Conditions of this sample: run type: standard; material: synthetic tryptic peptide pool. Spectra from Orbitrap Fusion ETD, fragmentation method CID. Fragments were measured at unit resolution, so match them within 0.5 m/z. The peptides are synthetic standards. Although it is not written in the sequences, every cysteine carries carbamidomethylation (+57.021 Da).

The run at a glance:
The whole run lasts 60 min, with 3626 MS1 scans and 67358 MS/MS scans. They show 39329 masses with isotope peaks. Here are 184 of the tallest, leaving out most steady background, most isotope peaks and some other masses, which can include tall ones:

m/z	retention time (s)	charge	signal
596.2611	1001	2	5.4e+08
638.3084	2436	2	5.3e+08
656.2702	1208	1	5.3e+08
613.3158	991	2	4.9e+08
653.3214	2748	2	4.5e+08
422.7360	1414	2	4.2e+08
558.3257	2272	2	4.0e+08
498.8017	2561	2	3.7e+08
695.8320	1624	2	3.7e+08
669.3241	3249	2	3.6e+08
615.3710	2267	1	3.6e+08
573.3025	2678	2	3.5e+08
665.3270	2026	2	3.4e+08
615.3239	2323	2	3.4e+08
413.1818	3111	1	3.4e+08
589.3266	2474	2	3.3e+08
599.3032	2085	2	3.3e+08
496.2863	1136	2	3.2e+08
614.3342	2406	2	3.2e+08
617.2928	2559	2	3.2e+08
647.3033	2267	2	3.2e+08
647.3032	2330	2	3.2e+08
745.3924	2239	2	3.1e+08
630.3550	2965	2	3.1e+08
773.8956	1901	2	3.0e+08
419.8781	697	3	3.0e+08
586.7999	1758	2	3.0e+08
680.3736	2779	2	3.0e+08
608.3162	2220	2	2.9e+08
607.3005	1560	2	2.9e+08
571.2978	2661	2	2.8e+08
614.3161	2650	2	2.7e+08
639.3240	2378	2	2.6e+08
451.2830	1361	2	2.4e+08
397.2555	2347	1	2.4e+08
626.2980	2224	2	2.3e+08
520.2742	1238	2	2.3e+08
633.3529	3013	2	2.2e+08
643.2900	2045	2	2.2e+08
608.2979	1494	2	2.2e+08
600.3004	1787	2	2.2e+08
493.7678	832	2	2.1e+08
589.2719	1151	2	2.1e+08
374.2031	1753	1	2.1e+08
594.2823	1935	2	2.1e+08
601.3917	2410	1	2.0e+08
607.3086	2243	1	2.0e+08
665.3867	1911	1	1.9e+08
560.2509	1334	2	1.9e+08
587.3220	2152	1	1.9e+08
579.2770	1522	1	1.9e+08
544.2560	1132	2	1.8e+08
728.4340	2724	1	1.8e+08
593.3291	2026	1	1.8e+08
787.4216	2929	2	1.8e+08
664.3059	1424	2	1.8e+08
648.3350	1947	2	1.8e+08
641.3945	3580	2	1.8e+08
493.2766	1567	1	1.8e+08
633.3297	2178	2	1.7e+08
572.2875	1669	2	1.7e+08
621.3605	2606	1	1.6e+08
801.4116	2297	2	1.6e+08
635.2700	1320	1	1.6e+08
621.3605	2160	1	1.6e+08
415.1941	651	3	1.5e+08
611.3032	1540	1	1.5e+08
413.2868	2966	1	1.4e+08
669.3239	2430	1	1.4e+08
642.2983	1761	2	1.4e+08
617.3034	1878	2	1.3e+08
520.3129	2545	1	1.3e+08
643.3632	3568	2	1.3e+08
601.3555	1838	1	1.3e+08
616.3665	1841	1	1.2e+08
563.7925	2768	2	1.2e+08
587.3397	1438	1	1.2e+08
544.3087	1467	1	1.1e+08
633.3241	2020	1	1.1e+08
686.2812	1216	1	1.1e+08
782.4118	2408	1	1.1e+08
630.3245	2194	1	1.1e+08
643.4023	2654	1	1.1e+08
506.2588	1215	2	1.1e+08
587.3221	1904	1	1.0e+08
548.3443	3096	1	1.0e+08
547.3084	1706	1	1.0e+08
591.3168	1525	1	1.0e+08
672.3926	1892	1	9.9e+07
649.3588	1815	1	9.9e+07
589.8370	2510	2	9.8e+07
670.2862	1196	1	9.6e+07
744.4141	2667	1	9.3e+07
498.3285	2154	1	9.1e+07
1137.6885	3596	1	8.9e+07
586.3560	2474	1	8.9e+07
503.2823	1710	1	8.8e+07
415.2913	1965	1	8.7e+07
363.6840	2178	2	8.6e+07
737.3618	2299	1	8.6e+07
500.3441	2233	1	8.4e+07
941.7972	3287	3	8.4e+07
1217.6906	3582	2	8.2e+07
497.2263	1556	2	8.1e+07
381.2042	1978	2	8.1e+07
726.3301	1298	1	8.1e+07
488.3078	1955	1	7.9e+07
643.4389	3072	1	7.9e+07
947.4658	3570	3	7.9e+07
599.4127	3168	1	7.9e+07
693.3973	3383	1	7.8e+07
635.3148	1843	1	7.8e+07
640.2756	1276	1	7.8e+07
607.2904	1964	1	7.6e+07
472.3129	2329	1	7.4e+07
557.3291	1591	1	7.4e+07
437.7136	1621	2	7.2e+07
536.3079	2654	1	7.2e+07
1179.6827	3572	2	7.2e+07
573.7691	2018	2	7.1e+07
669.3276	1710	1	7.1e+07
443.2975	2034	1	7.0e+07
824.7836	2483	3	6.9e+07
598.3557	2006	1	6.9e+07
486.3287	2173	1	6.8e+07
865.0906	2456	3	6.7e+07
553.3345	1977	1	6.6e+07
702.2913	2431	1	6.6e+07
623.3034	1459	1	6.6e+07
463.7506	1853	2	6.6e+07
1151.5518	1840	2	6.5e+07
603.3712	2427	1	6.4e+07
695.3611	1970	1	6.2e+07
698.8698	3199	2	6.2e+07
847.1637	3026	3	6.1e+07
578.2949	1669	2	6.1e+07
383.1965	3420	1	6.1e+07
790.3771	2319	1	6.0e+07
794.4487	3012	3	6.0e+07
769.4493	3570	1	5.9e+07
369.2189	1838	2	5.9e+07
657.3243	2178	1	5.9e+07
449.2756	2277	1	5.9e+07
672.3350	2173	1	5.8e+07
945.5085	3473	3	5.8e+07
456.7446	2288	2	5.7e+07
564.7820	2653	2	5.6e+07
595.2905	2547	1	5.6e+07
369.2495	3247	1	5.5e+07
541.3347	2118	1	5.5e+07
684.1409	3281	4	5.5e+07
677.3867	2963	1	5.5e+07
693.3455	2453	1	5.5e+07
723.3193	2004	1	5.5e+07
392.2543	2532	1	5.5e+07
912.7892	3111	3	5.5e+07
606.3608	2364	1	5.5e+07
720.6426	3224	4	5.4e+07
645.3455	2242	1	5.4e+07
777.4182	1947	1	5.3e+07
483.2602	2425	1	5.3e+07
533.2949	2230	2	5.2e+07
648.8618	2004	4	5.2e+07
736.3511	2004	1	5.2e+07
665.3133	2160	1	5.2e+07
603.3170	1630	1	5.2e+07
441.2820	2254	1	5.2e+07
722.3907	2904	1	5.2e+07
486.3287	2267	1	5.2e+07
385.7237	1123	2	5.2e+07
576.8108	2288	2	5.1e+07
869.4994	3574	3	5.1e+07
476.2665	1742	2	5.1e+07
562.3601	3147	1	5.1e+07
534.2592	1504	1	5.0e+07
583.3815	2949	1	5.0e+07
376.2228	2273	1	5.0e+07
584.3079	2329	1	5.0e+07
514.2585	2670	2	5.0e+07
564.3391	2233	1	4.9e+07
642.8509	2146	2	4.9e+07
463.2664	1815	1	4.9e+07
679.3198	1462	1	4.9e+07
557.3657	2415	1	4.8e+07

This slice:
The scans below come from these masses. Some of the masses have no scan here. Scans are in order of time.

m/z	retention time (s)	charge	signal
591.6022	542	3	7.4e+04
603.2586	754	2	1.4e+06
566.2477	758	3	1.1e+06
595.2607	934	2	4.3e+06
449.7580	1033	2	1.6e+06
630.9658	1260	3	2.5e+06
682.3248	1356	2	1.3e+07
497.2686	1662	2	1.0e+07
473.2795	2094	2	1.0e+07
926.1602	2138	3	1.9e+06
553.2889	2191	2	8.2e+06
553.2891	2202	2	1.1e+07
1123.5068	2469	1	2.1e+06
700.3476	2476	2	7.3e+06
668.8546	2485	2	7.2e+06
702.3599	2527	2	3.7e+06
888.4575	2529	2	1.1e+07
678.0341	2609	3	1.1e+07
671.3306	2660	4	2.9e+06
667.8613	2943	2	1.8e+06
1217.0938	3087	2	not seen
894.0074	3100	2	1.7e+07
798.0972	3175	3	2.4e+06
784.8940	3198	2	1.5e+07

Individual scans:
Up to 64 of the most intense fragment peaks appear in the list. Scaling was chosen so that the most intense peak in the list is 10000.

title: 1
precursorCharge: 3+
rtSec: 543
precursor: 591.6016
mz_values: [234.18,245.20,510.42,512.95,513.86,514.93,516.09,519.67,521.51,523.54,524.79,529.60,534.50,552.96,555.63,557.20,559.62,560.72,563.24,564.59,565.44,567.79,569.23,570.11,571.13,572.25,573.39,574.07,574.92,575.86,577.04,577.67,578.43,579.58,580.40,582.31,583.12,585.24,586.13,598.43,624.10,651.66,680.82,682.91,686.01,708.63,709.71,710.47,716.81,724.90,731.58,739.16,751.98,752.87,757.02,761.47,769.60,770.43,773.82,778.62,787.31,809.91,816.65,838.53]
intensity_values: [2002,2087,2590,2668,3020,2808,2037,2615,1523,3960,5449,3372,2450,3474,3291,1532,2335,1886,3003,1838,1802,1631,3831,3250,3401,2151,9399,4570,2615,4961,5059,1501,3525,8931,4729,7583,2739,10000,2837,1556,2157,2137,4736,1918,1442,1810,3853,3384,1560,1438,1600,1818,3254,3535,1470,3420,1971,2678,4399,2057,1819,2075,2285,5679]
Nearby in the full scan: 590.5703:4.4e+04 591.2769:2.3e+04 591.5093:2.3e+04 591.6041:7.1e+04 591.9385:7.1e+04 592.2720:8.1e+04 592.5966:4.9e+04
Sequence: PGGGSGGGGGSSPGEADTGRR
ID confidence: 90%
Peak assignments: 245.20 y4²⁺, 521.51 y18³⁺, 523.54 y10²⁺, 585.24 b16²⁺, 624.10 y13²⁺, 680.82 y15²⁺, 709.71 y16²⁺, 752.87 y17²⁺, 809.91 y19²⁺, 838.53 y20²⁺

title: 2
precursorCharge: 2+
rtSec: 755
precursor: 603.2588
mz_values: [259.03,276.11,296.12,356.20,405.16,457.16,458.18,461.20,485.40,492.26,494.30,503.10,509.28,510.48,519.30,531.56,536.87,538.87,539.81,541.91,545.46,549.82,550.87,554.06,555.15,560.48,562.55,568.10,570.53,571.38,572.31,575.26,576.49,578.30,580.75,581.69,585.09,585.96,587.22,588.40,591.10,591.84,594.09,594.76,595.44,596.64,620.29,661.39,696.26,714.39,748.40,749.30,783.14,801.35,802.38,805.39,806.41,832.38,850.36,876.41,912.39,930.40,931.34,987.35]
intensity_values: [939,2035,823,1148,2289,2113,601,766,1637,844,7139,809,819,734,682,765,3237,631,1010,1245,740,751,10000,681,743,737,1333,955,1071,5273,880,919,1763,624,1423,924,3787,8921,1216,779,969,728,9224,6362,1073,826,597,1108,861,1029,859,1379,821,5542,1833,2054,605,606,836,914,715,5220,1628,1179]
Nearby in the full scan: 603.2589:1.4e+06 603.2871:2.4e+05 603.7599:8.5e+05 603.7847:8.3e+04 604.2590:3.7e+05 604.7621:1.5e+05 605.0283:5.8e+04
Sequence: M(ox)QESQETHIS
ID confidence: 99%
Peak assignments: 259.03 b2-NH3, 276.11 b2, 356.20 y3, 405.16 b3, 457.16 y4, 458.18 y4 iso1, 492.26 b4, 494.30 b8²⁺, 550.87 b9²⁺, 594.09 precursor-H2O²⁺, 620.29 b5, 714.39 y6, 749.30 b6, 801.35 y7, 802.38 y7 iso1, 832.38 b7-H2O, 850.36 b7, 912.39 y8-H2O, 930.40 y8, 931.34 y8 iso1, 987.35 b8

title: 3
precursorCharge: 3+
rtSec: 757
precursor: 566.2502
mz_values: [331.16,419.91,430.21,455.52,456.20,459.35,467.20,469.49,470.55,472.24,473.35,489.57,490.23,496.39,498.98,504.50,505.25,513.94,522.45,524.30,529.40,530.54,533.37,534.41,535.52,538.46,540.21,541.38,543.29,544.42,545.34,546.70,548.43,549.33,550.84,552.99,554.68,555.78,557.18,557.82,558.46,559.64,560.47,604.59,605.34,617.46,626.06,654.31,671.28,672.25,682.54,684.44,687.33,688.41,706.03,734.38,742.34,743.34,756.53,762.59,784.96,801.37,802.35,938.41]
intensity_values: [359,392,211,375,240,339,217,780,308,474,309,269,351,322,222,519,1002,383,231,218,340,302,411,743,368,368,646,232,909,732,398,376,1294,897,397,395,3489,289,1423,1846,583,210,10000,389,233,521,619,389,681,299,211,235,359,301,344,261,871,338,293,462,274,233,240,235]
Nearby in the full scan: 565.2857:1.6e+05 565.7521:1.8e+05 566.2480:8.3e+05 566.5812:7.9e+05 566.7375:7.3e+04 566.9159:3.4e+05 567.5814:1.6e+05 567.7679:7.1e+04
Sequence: QGTCQGSHVAQACVGH
ID confidence: 99%
Peak assignments: 472.24 y4, 543.29 y5, 557.18 b5-H2O, 560.47 precursor-H2O³⁺, 671.28 y6, 672.25 y6 iso1, 742.34 y7, 743.34 y7 iso1

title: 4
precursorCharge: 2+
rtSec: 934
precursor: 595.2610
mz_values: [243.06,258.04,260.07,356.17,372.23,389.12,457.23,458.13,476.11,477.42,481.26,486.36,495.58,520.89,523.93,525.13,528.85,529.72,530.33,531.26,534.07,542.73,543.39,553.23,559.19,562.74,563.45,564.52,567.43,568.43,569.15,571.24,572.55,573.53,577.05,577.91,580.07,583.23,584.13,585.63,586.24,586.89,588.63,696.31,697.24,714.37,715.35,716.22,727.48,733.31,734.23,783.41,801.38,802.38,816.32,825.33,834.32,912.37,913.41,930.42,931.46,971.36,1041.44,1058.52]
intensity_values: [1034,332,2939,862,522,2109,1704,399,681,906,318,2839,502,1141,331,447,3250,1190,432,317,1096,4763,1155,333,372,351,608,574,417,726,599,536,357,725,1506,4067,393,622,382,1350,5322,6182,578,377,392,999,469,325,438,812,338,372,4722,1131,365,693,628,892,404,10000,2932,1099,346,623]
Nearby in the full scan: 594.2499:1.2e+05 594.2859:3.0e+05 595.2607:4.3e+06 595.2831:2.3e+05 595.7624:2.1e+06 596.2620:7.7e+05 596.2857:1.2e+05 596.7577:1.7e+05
Compared with scan 2, the neutral mass is about 16.00 Da lighter. The peaks in common include that scan's y3, y4, y6, y7 and y8. Moved by the same mass: that scan's b2 to 260.07, b3 to 389.12, b4 to 476.11, b6 to 733.31, b7 to 834.32.
Sequence: MQESQETHIS
ID confidence: 99%
Peak assignments: 243.06 b2-NH3, 260.07 b2, 356.17 y3, 372.23 b3-NH3, 389.12 b3, 457.23 y4, 476.11 b4, 486.36 b8²⁺, 520.89 y9-H2O²⁺, 542.73 b9²⁺, 696.31 y6-H2O, 697.24 y6-NH3, 714.37 y6, 733.31 b6, 734.23 b6 iso1, 783.41 y7-H2O, 801.38 y7, 802.38 y7 iso1, 816.32 b7-H2O, 834.32 b7, 912.37 y8-H2O, 930.42 y8, 931.46 y8 iso1, 971.36 b8, 1041.44 y9-NH3, 1058.52 y9

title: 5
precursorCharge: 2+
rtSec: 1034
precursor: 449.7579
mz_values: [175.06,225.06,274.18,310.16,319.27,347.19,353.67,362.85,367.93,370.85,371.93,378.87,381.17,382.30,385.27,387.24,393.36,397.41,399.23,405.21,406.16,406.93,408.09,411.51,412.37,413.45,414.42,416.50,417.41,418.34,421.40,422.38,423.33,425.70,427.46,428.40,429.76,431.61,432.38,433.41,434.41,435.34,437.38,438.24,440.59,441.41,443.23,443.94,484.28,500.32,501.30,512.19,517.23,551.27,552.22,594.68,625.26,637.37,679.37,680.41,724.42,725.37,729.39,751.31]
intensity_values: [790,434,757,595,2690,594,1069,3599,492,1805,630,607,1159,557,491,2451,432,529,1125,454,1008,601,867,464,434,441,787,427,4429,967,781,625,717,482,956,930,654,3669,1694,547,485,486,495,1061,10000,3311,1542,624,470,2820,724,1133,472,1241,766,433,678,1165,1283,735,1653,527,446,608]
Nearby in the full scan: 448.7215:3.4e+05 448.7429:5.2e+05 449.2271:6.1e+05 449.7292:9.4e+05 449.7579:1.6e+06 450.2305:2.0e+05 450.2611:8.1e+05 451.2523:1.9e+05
Sequence: SSSHLLVR
ID confidence: 99%
Peak assignments: 274.18 y2, 319.27 y5²⁺, 353.67 y6-H2O²⁺ or b7-H2O²⁺, 362.85 y6²⁺ or b7²⁺, 381.17 b4-H2O, 387.24 y3, 399.23 b4, 406.16 y7²⁺, 440.59 precursor-H2O²⁺, 500.32 y4, 501.30 y4 iso1, 512.19 b5, 625.26 b6, 637.37 y5, 724.42 y6 or b7

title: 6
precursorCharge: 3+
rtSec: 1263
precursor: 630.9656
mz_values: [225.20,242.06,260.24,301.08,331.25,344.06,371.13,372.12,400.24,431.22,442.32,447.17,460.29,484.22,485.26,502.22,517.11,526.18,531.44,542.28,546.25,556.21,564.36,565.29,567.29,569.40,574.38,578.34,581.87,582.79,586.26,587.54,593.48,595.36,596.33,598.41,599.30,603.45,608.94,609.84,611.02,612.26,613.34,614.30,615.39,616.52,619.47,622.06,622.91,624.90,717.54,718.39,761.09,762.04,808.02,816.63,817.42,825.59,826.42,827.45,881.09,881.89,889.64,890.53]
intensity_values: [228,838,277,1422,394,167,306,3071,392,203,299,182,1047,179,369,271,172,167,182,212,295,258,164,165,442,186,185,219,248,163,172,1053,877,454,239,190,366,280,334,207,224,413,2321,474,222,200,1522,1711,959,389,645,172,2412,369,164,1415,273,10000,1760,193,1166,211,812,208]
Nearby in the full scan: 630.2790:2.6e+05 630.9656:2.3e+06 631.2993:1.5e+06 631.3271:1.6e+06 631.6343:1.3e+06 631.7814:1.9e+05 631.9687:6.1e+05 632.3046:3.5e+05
Sequence: IQESGEEQEFAQDPRK
ID confidence: 90%
Peak assignments: 225.20 b2-NH3, 242.06 b2, 371.13 b3, 400.24 y3, 593.48 y15³⁺, 717.54 y12²⁺, 761.09 y13²⁺, 816.63 y14-H2O²⁺, 825.59 y14²⁺, 889.64 y15²⁺

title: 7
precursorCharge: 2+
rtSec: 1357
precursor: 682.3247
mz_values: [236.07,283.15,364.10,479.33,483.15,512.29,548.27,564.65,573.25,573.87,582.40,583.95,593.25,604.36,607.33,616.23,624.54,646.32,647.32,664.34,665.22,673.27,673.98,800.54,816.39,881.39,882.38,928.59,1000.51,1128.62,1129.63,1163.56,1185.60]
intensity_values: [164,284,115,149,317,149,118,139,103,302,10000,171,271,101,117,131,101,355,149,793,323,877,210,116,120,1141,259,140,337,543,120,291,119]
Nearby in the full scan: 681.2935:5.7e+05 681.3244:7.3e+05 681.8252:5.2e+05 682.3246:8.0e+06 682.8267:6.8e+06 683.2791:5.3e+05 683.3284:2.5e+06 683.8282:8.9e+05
Sequence: AEPGQPVHALQGC
ID confidence: 99%
Peak assignments: 236.07 y2, 364.10 y3, 483.15 b5, 548.27 y5, 582.40 y11²⁺, 593.25 b12²⁺, 673.27 precursor-H2O²⁺, 816.39 b8, 881.39 y8, 882.38 y8 iso1, 1000.51 b10, 1128.62 b11, 1129.63 b11 iso1, 1163.56 y11, 1185.60 b12

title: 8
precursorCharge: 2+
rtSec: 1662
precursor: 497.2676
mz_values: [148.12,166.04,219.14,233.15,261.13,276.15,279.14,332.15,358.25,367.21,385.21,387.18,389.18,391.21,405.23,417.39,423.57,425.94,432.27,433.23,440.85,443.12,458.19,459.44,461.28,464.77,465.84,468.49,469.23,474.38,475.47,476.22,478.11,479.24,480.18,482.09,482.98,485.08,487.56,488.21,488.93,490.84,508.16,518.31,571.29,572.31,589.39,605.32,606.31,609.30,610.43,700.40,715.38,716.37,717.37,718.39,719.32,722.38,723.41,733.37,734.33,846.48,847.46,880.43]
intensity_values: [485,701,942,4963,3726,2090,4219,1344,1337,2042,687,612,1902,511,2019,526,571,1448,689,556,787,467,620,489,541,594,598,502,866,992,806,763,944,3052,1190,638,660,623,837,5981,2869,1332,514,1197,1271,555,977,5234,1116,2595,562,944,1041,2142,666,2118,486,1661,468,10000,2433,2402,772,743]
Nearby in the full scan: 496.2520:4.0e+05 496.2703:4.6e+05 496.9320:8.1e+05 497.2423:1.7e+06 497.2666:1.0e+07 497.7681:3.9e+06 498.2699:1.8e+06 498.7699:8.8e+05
Sequence: LFQSIEKE
ID confidence: 99%
Peak assignments: 148.12 y1, 233.15 a2, 261.13 b2, 276.15 y2, 367.21 y6²⁺, 387.18 y3-H2O, 389.18 b3, 405.23 y3, 440.85 y7²⁺, 458.19 b4-H2O, 476.22 b4, 488.21 precursor-H2O²⁺, 518.31 y4, 571.29 b5-H2O, 589.39 b5, 605.32 y5, 606.31 y5 iso1, 700.40 b6-H2O, 715.38 y6-H2O, 716.37 y6-NH3, 717.37 y6-NH3 iso1, 718.39 b6, 719.32 b6 iso1, 733.37 y6, 734.33 y6 iso1, 846.48 b7, 847.46 b7 iso1, 880.43 y7

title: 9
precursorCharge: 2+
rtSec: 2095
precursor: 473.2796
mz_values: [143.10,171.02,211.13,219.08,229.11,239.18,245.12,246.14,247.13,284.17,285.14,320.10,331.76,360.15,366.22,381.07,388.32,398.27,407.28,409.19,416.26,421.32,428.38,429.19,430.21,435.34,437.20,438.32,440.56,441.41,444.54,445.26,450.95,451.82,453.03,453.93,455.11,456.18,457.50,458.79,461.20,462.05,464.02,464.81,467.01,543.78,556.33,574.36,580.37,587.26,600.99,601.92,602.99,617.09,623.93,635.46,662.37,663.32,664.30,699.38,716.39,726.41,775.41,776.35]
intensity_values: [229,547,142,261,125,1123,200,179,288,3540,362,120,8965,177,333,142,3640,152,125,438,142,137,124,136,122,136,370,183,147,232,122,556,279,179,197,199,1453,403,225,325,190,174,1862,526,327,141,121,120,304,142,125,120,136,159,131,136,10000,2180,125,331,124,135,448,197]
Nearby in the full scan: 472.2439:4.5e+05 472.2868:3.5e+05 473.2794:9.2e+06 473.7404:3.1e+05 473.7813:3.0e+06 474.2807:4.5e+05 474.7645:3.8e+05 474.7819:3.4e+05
Sequence: GIIPQAPLH
ID confidence: 99%
Peak assignments: 143.10 a2, 171.02 b2, 219.08 y4²⁺, 284.17 b3, 331.76 y6²⁺, 366.22 y3, 388.32 y7²⁺, 437.20 y4, 464.02 precursor-H2O²⁺, 580.37 b6, 662.37 y6, 663.32 y6 iso1, 775.41 y7, 776.35 y7 iso1

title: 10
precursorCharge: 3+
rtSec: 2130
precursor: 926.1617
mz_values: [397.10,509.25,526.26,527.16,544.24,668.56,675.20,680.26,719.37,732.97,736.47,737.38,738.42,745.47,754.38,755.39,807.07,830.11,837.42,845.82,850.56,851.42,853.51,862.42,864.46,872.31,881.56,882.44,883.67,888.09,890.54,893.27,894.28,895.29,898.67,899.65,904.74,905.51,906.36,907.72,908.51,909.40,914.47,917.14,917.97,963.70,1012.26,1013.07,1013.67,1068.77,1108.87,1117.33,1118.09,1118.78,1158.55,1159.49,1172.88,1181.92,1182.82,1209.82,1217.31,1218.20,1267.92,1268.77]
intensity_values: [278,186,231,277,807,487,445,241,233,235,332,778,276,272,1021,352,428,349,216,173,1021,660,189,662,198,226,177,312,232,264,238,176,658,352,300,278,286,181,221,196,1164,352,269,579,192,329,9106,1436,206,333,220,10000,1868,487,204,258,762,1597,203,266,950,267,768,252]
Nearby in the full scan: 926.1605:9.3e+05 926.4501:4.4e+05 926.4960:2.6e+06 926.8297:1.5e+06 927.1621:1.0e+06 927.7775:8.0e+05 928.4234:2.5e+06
Sequence: NQTAEPLPPEPPAVPSEVELQHLRK
ID confidence: 90%
Peak assignments: 526.26 b5-H2O, 527.16 b5-NH3, 544.24 b5, 737.38 b7-NH3, 738.42 b7-NH3 iso1, 754.38 b7, 755.39 b7 iso1, 850.56 y15²⁺, 963.70 y17²⁺, 1012.26 y18²⁺, 1068.77 y19²⁺, 1117.33 y20²⁺, 1181.92 y21²⁺, 1217.31 y22²⁺, 1267.92 y23²⁺

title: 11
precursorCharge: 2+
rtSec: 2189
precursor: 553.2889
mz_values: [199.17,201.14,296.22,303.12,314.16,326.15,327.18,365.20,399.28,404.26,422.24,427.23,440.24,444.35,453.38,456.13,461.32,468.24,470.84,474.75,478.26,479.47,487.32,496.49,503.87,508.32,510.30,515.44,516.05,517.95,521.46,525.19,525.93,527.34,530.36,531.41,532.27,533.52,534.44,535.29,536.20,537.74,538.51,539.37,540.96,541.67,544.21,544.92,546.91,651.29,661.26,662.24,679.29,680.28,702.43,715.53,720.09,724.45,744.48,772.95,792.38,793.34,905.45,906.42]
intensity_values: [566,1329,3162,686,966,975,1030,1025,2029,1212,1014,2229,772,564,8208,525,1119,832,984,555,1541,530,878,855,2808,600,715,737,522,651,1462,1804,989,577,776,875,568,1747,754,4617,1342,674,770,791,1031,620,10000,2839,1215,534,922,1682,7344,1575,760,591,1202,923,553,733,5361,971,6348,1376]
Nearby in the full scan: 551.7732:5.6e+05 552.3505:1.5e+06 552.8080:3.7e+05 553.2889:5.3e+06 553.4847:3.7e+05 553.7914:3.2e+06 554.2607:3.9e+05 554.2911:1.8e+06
Sequence: VTLIQM(ox)THF
ID confidence: 99%
Peak assignments: 201.14 b2, 296.22 b3-H2O, 303.12 y2, 314.16 b3, 399.28 a4, 404.26 y3, 427.23 b4, 453.38 y7²⁺, 503.87 y8²⁺, 527.34 a5, 544.21 precursor-H2O²⁺, 661.26 y5-H2O, 662.24 y5-NH3, 679.29 y5, 680.28 y5 iso1, 702.43 b6, 792.38 y6, 793.34 y6 iso1, 905.45 y7, 906.42 y7 iso1

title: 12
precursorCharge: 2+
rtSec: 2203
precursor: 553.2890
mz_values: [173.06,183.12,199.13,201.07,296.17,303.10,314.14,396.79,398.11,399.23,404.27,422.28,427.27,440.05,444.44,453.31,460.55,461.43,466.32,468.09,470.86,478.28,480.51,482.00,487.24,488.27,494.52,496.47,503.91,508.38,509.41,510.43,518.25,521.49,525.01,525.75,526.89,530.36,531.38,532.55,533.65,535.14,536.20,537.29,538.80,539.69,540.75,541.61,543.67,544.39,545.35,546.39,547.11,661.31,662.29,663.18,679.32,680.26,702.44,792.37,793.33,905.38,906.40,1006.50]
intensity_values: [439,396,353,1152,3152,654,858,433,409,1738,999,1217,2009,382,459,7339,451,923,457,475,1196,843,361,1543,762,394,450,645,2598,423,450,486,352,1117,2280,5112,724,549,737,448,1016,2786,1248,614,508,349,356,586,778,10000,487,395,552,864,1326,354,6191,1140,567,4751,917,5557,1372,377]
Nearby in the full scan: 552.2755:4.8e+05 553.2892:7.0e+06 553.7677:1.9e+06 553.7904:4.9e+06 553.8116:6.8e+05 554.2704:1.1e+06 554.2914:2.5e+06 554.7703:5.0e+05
The same precursor as scan 11 and at about the same time. The peaks in common include scan 11's b6, y2, y3, y5, y6, y7, y7²⁺ and y8²⁺.
Sequence: VTLIQM(ox)THF
ID confidence: 99%
Peak assignments: 173.06 a2, 183.12 b2-H2O, 201.07 b2, 296.17 b3-H2O, 303.10 y2, 314.14 b3, 396.79 y6²⁺, 404.27 y3, 427.27 b4, 453.31 y7²⁺, 470.86 b8²⁺, 503.91 y8²⁺, 544.39 precursor-H2O²⁺, 661.31 y5-H2O, 662.29 y5-NH3, 663.18 y5-NH3 iso1, 679.32 y5, 680.26 y5 iso1, 702.44 b6, 792.37 y6, 793.33 y6 iso1, 905.38 y7, 906.40 y7 iso1, 1006.50 y8

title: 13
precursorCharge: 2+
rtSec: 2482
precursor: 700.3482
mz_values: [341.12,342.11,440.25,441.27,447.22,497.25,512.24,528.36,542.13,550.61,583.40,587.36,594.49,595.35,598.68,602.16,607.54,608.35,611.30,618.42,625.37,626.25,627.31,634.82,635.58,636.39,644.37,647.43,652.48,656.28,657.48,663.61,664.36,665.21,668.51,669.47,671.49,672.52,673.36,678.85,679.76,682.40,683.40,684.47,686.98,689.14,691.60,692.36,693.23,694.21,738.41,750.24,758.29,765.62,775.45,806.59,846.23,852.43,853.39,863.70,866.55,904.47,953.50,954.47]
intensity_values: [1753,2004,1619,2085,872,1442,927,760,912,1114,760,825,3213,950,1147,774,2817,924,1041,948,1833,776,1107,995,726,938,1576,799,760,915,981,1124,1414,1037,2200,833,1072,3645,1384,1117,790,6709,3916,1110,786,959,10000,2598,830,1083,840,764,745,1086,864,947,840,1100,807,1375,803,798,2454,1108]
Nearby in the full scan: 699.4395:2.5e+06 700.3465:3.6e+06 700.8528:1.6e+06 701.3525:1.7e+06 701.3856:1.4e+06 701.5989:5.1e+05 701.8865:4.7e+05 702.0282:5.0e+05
Sequence: ADIM(ox)TNLQDIIH
ID confidence: 99%
Peak assignments: 447.22 b4, 497.25 y4, 625.37 y5, 626.25 y5 iso1, 691.60 precursor-H2O²⁺, 738.41 y6, 758.29 b7-NH3, 775.45 b7, 852.43 y7, 953.50 y8, 954.47 y8 iso1

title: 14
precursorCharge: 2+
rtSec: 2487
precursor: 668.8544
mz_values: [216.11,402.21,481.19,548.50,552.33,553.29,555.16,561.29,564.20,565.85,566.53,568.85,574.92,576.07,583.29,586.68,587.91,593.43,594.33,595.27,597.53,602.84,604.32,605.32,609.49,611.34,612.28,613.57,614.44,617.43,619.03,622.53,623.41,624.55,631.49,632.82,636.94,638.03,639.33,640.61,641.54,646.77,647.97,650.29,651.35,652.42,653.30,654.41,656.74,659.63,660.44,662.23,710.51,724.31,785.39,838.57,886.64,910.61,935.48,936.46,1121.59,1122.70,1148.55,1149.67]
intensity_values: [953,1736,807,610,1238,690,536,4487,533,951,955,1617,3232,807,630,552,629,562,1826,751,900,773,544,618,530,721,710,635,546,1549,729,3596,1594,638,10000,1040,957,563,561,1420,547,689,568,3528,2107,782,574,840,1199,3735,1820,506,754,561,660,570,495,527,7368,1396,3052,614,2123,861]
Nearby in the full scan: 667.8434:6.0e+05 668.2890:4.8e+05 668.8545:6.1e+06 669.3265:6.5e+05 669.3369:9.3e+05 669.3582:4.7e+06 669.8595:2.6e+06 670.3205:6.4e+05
Sequence: SQWPQSAHILLG
ID confidence: 99%
Peak assignments: 216.11 b2, 402.21 b3, 481.19 b4-H2O, 552.33 y5, 561.29 y10²⁺, 574.92 b10²⁺, 605.32 y6-H2O, 623.41 y6, 624.55 y6 iso1, 631.49 b11²⁺, 659.63 precursor-H2O²⁺, 710.51 y7, 785.39 b7, 838.57 y8, 935.48 y9, 936.46 y9 iso1, 1121.59 y10, 1122.70 y10 iso1, 1148.55 b10, 1149.67 b10 iso1

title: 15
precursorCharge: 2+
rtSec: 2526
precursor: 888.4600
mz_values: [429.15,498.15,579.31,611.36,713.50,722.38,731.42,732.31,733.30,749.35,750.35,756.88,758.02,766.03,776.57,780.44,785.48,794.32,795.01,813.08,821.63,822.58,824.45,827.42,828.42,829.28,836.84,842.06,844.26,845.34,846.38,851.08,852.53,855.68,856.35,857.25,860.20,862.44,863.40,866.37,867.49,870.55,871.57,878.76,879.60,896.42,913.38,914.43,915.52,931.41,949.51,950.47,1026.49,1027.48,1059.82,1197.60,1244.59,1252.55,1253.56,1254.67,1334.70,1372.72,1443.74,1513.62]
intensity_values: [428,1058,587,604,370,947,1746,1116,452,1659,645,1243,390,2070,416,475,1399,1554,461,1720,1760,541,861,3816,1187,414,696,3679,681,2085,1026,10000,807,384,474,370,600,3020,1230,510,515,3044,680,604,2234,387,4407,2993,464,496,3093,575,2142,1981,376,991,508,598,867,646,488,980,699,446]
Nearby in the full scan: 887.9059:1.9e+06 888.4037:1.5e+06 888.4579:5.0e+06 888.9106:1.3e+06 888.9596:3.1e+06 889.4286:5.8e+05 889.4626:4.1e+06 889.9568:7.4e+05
Sequence: GASLLHPWSPPTQASGLG
ID confidence: 99%
Peak assignments: 579.31 b6, 722.38 b14²⁺, 766.03 b15²⁺, 794.32 b16²⁺, 824.45 y16²⁺, 827.42 y9, 828.42 y9 iso1, 842.06 b17-H2O²⁺, 851.08 b17²⁺ or y17-H2O²⁺, 860.20 y17²⁺, 862.44 b8, 863.40 b8 iso1, 879.60 precursor-H2O²⁺, 896.42 y10-H2O, 931.41 b9-H2O, 949.51 b9, 950.47 b9 iso1, 1197.60 y12, 1244.59 b12, 1334.70 y13, 1372.72 b13, 1443.74 b14, 1513.62 b15-NH3

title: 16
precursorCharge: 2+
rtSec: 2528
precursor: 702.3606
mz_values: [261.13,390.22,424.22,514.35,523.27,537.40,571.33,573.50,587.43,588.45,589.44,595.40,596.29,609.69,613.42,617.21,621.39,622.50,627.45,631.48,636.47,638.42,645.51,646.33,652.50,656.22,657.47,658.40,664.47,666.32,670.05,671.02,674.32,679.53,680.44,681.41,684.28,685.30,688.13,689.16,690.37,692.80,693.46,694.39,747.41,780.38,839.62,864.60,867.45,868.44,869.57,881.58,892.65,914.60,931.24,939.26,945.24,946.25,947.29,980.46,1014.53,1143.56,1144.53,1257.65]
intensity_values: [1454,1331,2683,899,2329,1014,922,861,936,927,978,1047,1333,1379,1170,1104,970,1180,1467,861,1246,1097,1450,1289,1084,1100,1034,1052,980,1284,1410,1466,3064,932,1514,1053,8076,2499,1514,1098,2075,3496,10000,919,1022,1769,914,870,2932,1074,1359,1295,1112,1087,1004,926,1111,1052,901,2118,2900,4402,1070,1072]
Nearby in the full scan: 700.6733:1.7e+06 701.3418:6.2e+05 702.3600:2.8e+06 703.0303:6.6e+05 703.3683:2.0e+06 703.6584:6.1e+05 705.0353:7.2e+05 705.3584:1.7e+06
Sequence: IFEFSSGIVYNK
ID confidence: 99%
Peak assignments: 261.13 y2 or b2, 390.22 b3, 424.22 y3, 523.27 y4, 537.40 b4, 596.29 a5, 636.47 y5, 780.38 y7, 867.45 y8, 868.44 y8 iso1, 881.58 b8, 980.46 b9, 1014.53 y9, 1143.56 y10, 1144.53 y10 iso1, 1257.65 b11

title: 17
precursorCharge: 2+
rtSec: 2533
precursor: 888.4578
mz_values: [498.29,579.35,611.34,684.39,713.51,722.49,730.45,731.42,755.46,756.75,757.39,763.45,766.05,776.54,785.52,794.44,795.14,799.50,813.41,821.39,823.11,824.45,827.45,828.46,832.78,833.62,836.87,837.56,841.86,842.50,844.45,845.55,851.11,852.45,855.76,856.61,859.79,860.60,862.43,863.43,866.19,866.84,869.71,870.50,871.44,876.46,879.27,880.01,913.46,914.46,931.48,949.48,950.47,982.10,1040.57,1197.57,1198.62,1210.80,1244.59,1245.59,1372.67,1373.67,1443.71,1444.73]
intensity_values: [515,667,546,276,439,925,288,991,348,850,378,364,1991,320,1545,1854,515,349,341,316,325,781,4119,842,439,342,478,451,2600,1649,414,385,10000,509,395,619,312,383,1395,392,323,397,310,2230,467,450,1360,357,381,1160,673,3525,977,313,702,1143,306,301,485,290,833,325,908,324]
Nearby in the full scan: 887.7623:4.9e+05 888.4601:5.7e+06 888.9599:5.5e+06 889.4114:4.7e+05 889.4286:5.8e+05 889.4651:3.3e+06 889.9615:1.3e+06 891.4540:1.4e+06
The same precursor as scan 15 and at about the same time. Recurring here: scan 15's b13, b14, b14²⁺, b15²⁺, b16²⁺, y9, y12 and y16²⁺.
Sequence: GASLLHPWSPPTQASGLG
ID confidence: 99%
Peak assignments: 579.35 b6, 722.49 b14²⁺, 730.45 y8, 766.05 b15²⁺, 785.52 b16-H2O²⁺, 794.44 b16²⁺, 824.45 y16²⁺, 827.45 y9, 828.46 y9 iso1, 844.45 b8-H2O, 851.11 b17²⁺ or y17-H2O²⁺, 862.43 b8, 863.43 b8 iso1, 879.27 precursor-H2O²⁺, 914.46 y10, 931.48 b9-H2O, 949.48 b9, 950.47 b9 iso1, 1197.57 y12, 1198.62 y12 iso1, 1244.59 b12, 1245.59 b12 iso1, 1372.67 b13, 1373.67 b13 iso1, 1443.71 b14, 1444.73 b14 iso1

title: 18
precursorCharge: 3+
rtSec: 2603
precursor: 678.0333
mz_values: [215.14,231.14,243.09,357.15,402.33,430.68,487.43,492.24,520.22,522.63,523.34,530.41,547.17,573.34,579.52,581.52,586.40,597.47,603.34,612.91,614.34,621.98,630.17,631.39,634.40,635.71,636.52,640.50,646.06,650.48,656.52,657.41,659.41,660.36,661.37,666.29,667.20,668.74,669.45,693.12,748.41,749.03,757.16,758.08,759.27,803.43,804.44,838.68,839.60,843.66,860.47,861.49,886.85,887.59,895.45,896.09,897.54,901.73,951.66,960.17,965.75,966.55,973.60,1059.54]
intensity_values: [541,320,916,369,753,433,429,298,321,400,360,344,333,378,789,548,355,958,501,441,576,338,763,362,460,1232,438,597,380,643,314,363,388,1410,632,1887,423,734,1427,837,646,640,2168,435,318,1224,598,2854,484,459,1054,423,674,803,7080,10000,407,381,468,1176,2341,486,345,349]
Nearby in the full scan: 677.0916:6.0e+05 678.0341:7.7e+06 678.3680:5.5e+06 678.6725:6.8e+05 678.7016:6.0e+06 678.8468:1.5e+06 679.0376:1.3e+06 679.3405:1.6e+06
Sequence: LENYQNLLALGPPLHKPD
ID confidence: 99%
Peak assignments: 215.14 a2, 231.14 y2, 243.09 b2, 357.15 b3, 487.43 y9²⁺, 520.22 b4, 579.52 y11²⁺, 597.47 y16³⁺, 635.71 y12²⁺, 693.12 y13²⁺, 757.16 y14²⁺, 803.43 y7, 804.44 y7 iso1, 838.68 y15²⁺, 860.47 y8, 861.49 y8 iso1, 895.45 y16²⁺, 901.73 b16²⁺, 960.17 y17²⁺, 973.60 y9, 1059.54 b9

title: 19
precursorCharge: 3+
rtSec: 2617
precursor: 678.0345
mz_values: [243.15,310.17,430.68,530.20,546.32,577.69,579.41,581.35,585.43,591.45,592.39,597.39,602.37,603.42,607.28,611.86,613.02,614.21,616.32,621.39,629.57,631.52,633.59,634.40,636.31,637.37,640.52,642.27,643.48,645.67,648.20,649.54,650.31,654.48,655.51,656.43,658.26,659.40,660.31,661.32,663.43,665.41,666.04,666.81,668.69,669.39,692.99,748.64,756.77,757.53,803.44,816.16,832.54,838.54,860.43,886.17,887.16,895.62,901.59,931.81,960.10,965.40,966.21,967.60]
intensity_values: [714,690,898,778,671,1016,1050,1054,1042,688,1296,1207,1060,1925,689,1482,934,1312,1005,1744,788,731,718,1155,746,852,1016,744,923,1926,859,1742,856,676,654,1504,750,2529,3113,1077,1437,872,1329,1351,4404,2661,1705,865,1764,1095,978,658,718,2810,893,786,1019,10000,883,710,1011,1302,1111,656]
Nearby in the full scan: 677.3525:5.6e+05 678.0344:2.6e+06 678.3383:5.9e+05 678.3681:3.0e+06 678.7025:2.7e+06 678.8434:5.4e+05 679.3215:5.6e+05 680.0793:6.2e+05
Same precursor as scan 18 and at about the same time. The peaks in common include that scan's b16²⁺, y7, y8, y11²⁺, y13²⁺, y15²⁺, y16²⁺ and y17²⁺.
Sequence: LENYQNLLALGPPLHKPD
ID confidence: 99%
Peak assignments: 243.15 b2, 530.20 b9²⁺, 579.41 y11²⁺, 640.52 y17³⁺, 648.20 b5, 692.99 y13²⁺, 803.44 y7, 838.54 y15²⁺, 860.43 y8, 895.62 y16²⁺, 901.59 b16²⁺, 960.10 y17²⁺

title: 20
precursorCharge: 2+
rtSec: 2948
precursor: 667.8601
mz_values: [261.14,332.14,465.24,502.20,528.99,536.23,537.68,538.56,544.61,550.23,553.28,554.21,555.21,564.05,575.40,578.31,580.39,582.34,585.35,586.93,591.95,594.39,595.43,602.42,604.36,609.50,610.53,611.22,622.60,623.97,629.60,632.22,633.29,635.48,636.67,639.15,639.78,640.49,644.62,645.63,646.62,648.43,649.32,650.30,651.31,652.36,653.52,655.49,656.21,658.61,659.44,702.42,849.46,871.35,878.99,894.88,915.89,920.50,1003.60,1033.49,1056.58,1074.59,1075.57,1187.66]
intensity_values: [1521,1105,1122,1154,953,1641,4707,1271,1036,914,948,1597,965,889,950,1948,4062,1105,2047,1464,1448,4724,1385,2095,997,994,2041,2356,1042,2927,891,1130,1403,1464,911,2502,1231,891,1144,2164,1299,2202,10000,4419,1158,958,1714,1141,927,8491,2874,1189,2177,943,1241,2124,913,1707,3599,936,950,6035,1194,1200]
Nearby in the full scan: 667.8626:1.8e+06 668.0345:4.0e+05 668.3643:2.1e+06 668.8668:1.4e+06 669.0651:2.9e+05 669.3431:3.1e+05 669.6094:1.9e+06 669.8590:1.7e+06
Sequence: MGLLAFRDVALE
ID confidence: 99%
Peak assignments: 261.14 y2, 332.14 y3, 537.68 b10²⁺, 594.39 b11²⁺, 602.42 y11²⁺, 633.29 b6, 658.61 precursor-H2O²⁺, 702.42 y6, 849.46 y7, 920.50 y8, 1003.60 b9, 1033.49 y9, 1056.58 b10-H2O, 1074.59 b10, 1075.57 b10 iso1, 1187.66 b11

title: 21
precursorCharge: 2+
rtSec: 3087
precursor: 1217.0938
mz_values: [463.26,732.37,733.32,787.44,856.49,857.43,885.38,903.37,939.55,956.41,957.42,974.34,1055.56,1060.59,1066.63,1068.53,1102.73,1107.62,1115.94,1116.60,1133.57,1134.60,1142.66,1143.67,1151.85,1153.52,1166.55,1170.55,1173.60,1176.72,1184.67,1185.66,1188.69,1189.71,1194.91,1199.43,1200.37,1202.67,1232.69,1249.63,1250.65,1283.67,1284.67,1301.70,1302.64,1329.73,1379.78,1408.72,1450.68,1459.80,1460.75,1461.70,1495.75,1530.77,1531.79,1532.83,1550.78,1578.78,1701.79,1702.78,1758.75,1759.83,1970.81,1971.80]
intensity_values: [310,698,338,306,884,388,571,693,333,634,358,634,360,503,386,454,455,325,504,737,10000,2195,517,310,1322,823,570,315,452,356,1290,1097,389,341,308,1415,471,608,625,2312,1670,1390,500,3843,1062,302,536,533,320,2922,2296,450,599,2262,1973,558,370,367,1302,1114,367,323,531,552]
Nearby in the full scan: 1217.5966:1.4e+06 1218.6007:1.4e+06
Sequence: VDDEEDTVAPLPGHLLGPDPYAL
ID confidence: 90%
Peak assignments: 463.26 y4, 732.37 y7, 733.32 y7 iso1, 885.38 b8-H2O, 903.37 b8, 956.41 b9-H2O, 957.42 b9-H2O iso1, 974.34 b9, 1151.85 b22²⁺, 1166.55 b11-H2O, 1184.67 b11, 1185.66 b11 iso1, 1249.63 y12, 1250.65 y12 iso1, 1459.80 y14, 1460.75 y14 iso1, 1530.77 y15, 1531.79 y15 iso1, 1701.79 b16, 1702.78 b16 iso1, 1758.75 b17, 1759.83 b17 iso1, 1970.81 b19, 1971.80 b19 iso1

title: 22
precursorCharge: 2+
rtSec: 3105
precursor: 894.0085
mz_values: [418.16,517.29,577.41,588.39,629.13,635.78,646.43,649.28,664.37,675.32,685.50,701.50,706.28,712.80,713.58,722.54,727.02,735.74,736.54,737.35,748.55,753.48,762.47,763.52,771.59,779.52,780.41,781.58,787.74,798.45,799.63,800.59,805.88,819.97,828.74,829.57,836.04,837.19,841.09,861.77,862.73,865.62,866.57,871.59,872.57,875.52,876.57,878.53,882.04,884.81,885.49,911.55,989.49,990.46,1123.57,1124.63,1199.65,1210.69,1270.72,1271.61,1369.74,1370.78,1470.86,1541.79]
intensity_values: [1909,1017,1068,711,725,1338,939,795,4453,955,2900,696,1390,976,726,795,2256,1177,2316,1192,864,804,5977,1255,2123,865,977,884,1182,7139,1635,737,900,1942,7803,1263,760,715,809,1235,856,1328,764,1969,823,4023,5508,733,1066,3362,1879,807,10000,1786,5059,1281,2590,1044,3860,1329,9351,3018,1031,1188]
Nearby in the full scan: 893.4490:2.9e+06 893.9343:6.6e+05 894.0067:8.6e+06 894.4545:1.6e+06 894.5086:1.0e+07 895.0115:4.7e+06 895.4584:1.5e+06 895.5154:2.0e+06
Sequence: VLNHLSPDLPLAVTANL
ID confidence: 99%
Peak assignments: 418.16 y4, 517.29 y5, 577.41 b5, 588.39 y6, 646.43 b6-H2O, 664.37 b6, 685.50 b13²⁺, 701.50 y7, 771.59 b15²⁺, 780.41 y8-H2O, 798.45 y8, 799.63 y8 iso1, 828.74 b16²⁺, 876.57 b8, 884.81 precursor-H2O²⁺, 911.55 y9, 989.49 b9, 990.46 b9 iso1, 1123.57 y11, 1124.63 y11 iso1, 1199.65 b11, 1210.69 y12, 1270.72 b12, 1271.61 b12 iso1, 1369.74 b13, 1370.78 b13 iso1, 1470.86 b14, 1541.79 b15

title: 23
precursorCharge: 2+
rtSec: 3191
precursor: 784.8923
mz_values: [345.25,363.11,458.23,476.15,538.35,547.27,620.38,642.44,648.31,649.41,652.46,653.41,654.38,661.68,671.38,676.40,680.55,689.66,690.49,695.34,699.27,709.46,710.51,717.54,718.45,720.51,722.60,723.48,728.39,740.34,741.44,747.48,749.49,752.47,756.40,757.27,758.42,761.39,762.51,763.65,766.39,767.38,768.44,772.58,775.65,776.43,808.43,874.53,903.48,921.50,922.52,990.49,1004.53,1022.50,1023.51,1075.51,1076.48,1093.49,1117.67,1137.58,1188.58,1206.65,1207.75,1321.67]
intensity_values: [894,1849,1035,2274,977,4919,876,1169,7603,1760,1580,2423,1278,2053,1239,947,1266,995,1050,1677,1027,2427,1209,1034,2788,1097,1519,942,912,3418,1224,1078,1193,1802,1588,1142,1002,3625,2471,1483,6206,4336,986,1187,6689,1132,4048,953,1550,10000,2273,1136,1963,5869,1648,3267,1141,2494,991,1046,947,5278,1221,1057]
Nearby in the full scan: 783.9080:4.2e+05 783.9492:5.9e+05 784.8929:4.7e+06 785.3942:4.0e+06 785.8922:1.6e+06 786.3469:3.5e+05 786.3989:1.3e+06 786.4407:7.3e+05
Sequence: ETVHDLLLTALDGGD
ID confidence: 99%
Peak assignments: 363.11 y4, 458.23 y5-H2O, 476.15 y5, 547.27 y6, 620.38 y12²⁺, 648.31 y7, 649.41 y7 iso1, 695.34 b6, 720.51 y14²⁺, 761.39 y8, 775.65 precursor-H2O²⁺, 808.43 b7, 874.53 y9, 903.48 b8-H2O, 921.50 b8, 922.52 b8 iso1, 1004.53 b9-H2O, 1022.50 b9, 1023.51 b9 iso1, 1075.51 b10-H2O, 1076.48 b10-H2O iso1, 1093.49 b10, 1188.58 b11-H2O, 1206.65 b11, 1207.75 b11 iso1, 1321.67 b12

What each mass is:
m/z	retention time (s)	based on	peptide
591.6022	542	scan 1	PGGGSGGGGGSSPGEADTGRR
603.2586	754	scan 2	M(ox)QESQETHIS
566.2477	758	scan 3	QGTCQGSHVAQACVGH
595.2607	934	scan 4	MQESQETHIS
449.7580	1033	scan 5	SSSHLLVR
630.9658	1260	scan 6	IQESGEEQEFAQDPRK
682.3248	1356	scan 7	AEPGQPVHALQGC
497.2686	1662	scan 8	LFQSIEKE
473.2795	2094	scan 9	GIIPQAPLH
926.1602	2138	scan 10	NQTAEPLPPEPPAVPSEVELQHLRK
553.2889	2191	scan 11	VTLIQM(ox)THF
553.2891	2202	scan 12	VTLIQM(ox)THF
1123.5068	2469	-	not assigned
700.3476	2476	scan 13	ADIM(ox)TNLQDIIH
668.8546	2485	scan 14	SQWPQSAHILLG
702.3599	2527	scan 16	IFEFSSGIVYNK
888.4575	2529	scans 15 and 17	GASLLHPWSPPTQASGLG
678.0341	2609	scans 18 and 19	LENYQNLLALGPPLHKPD
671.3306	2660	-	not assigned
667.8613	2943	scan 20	MGLLAFRDVALE
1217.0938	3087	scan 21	VDDEEDTVAPLPGHLLGPDPYAL
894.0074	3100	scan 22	VLNHLSPDLPLAVTANL
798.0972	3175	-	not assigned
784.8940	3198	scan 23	ETVHDLLLTALDGGD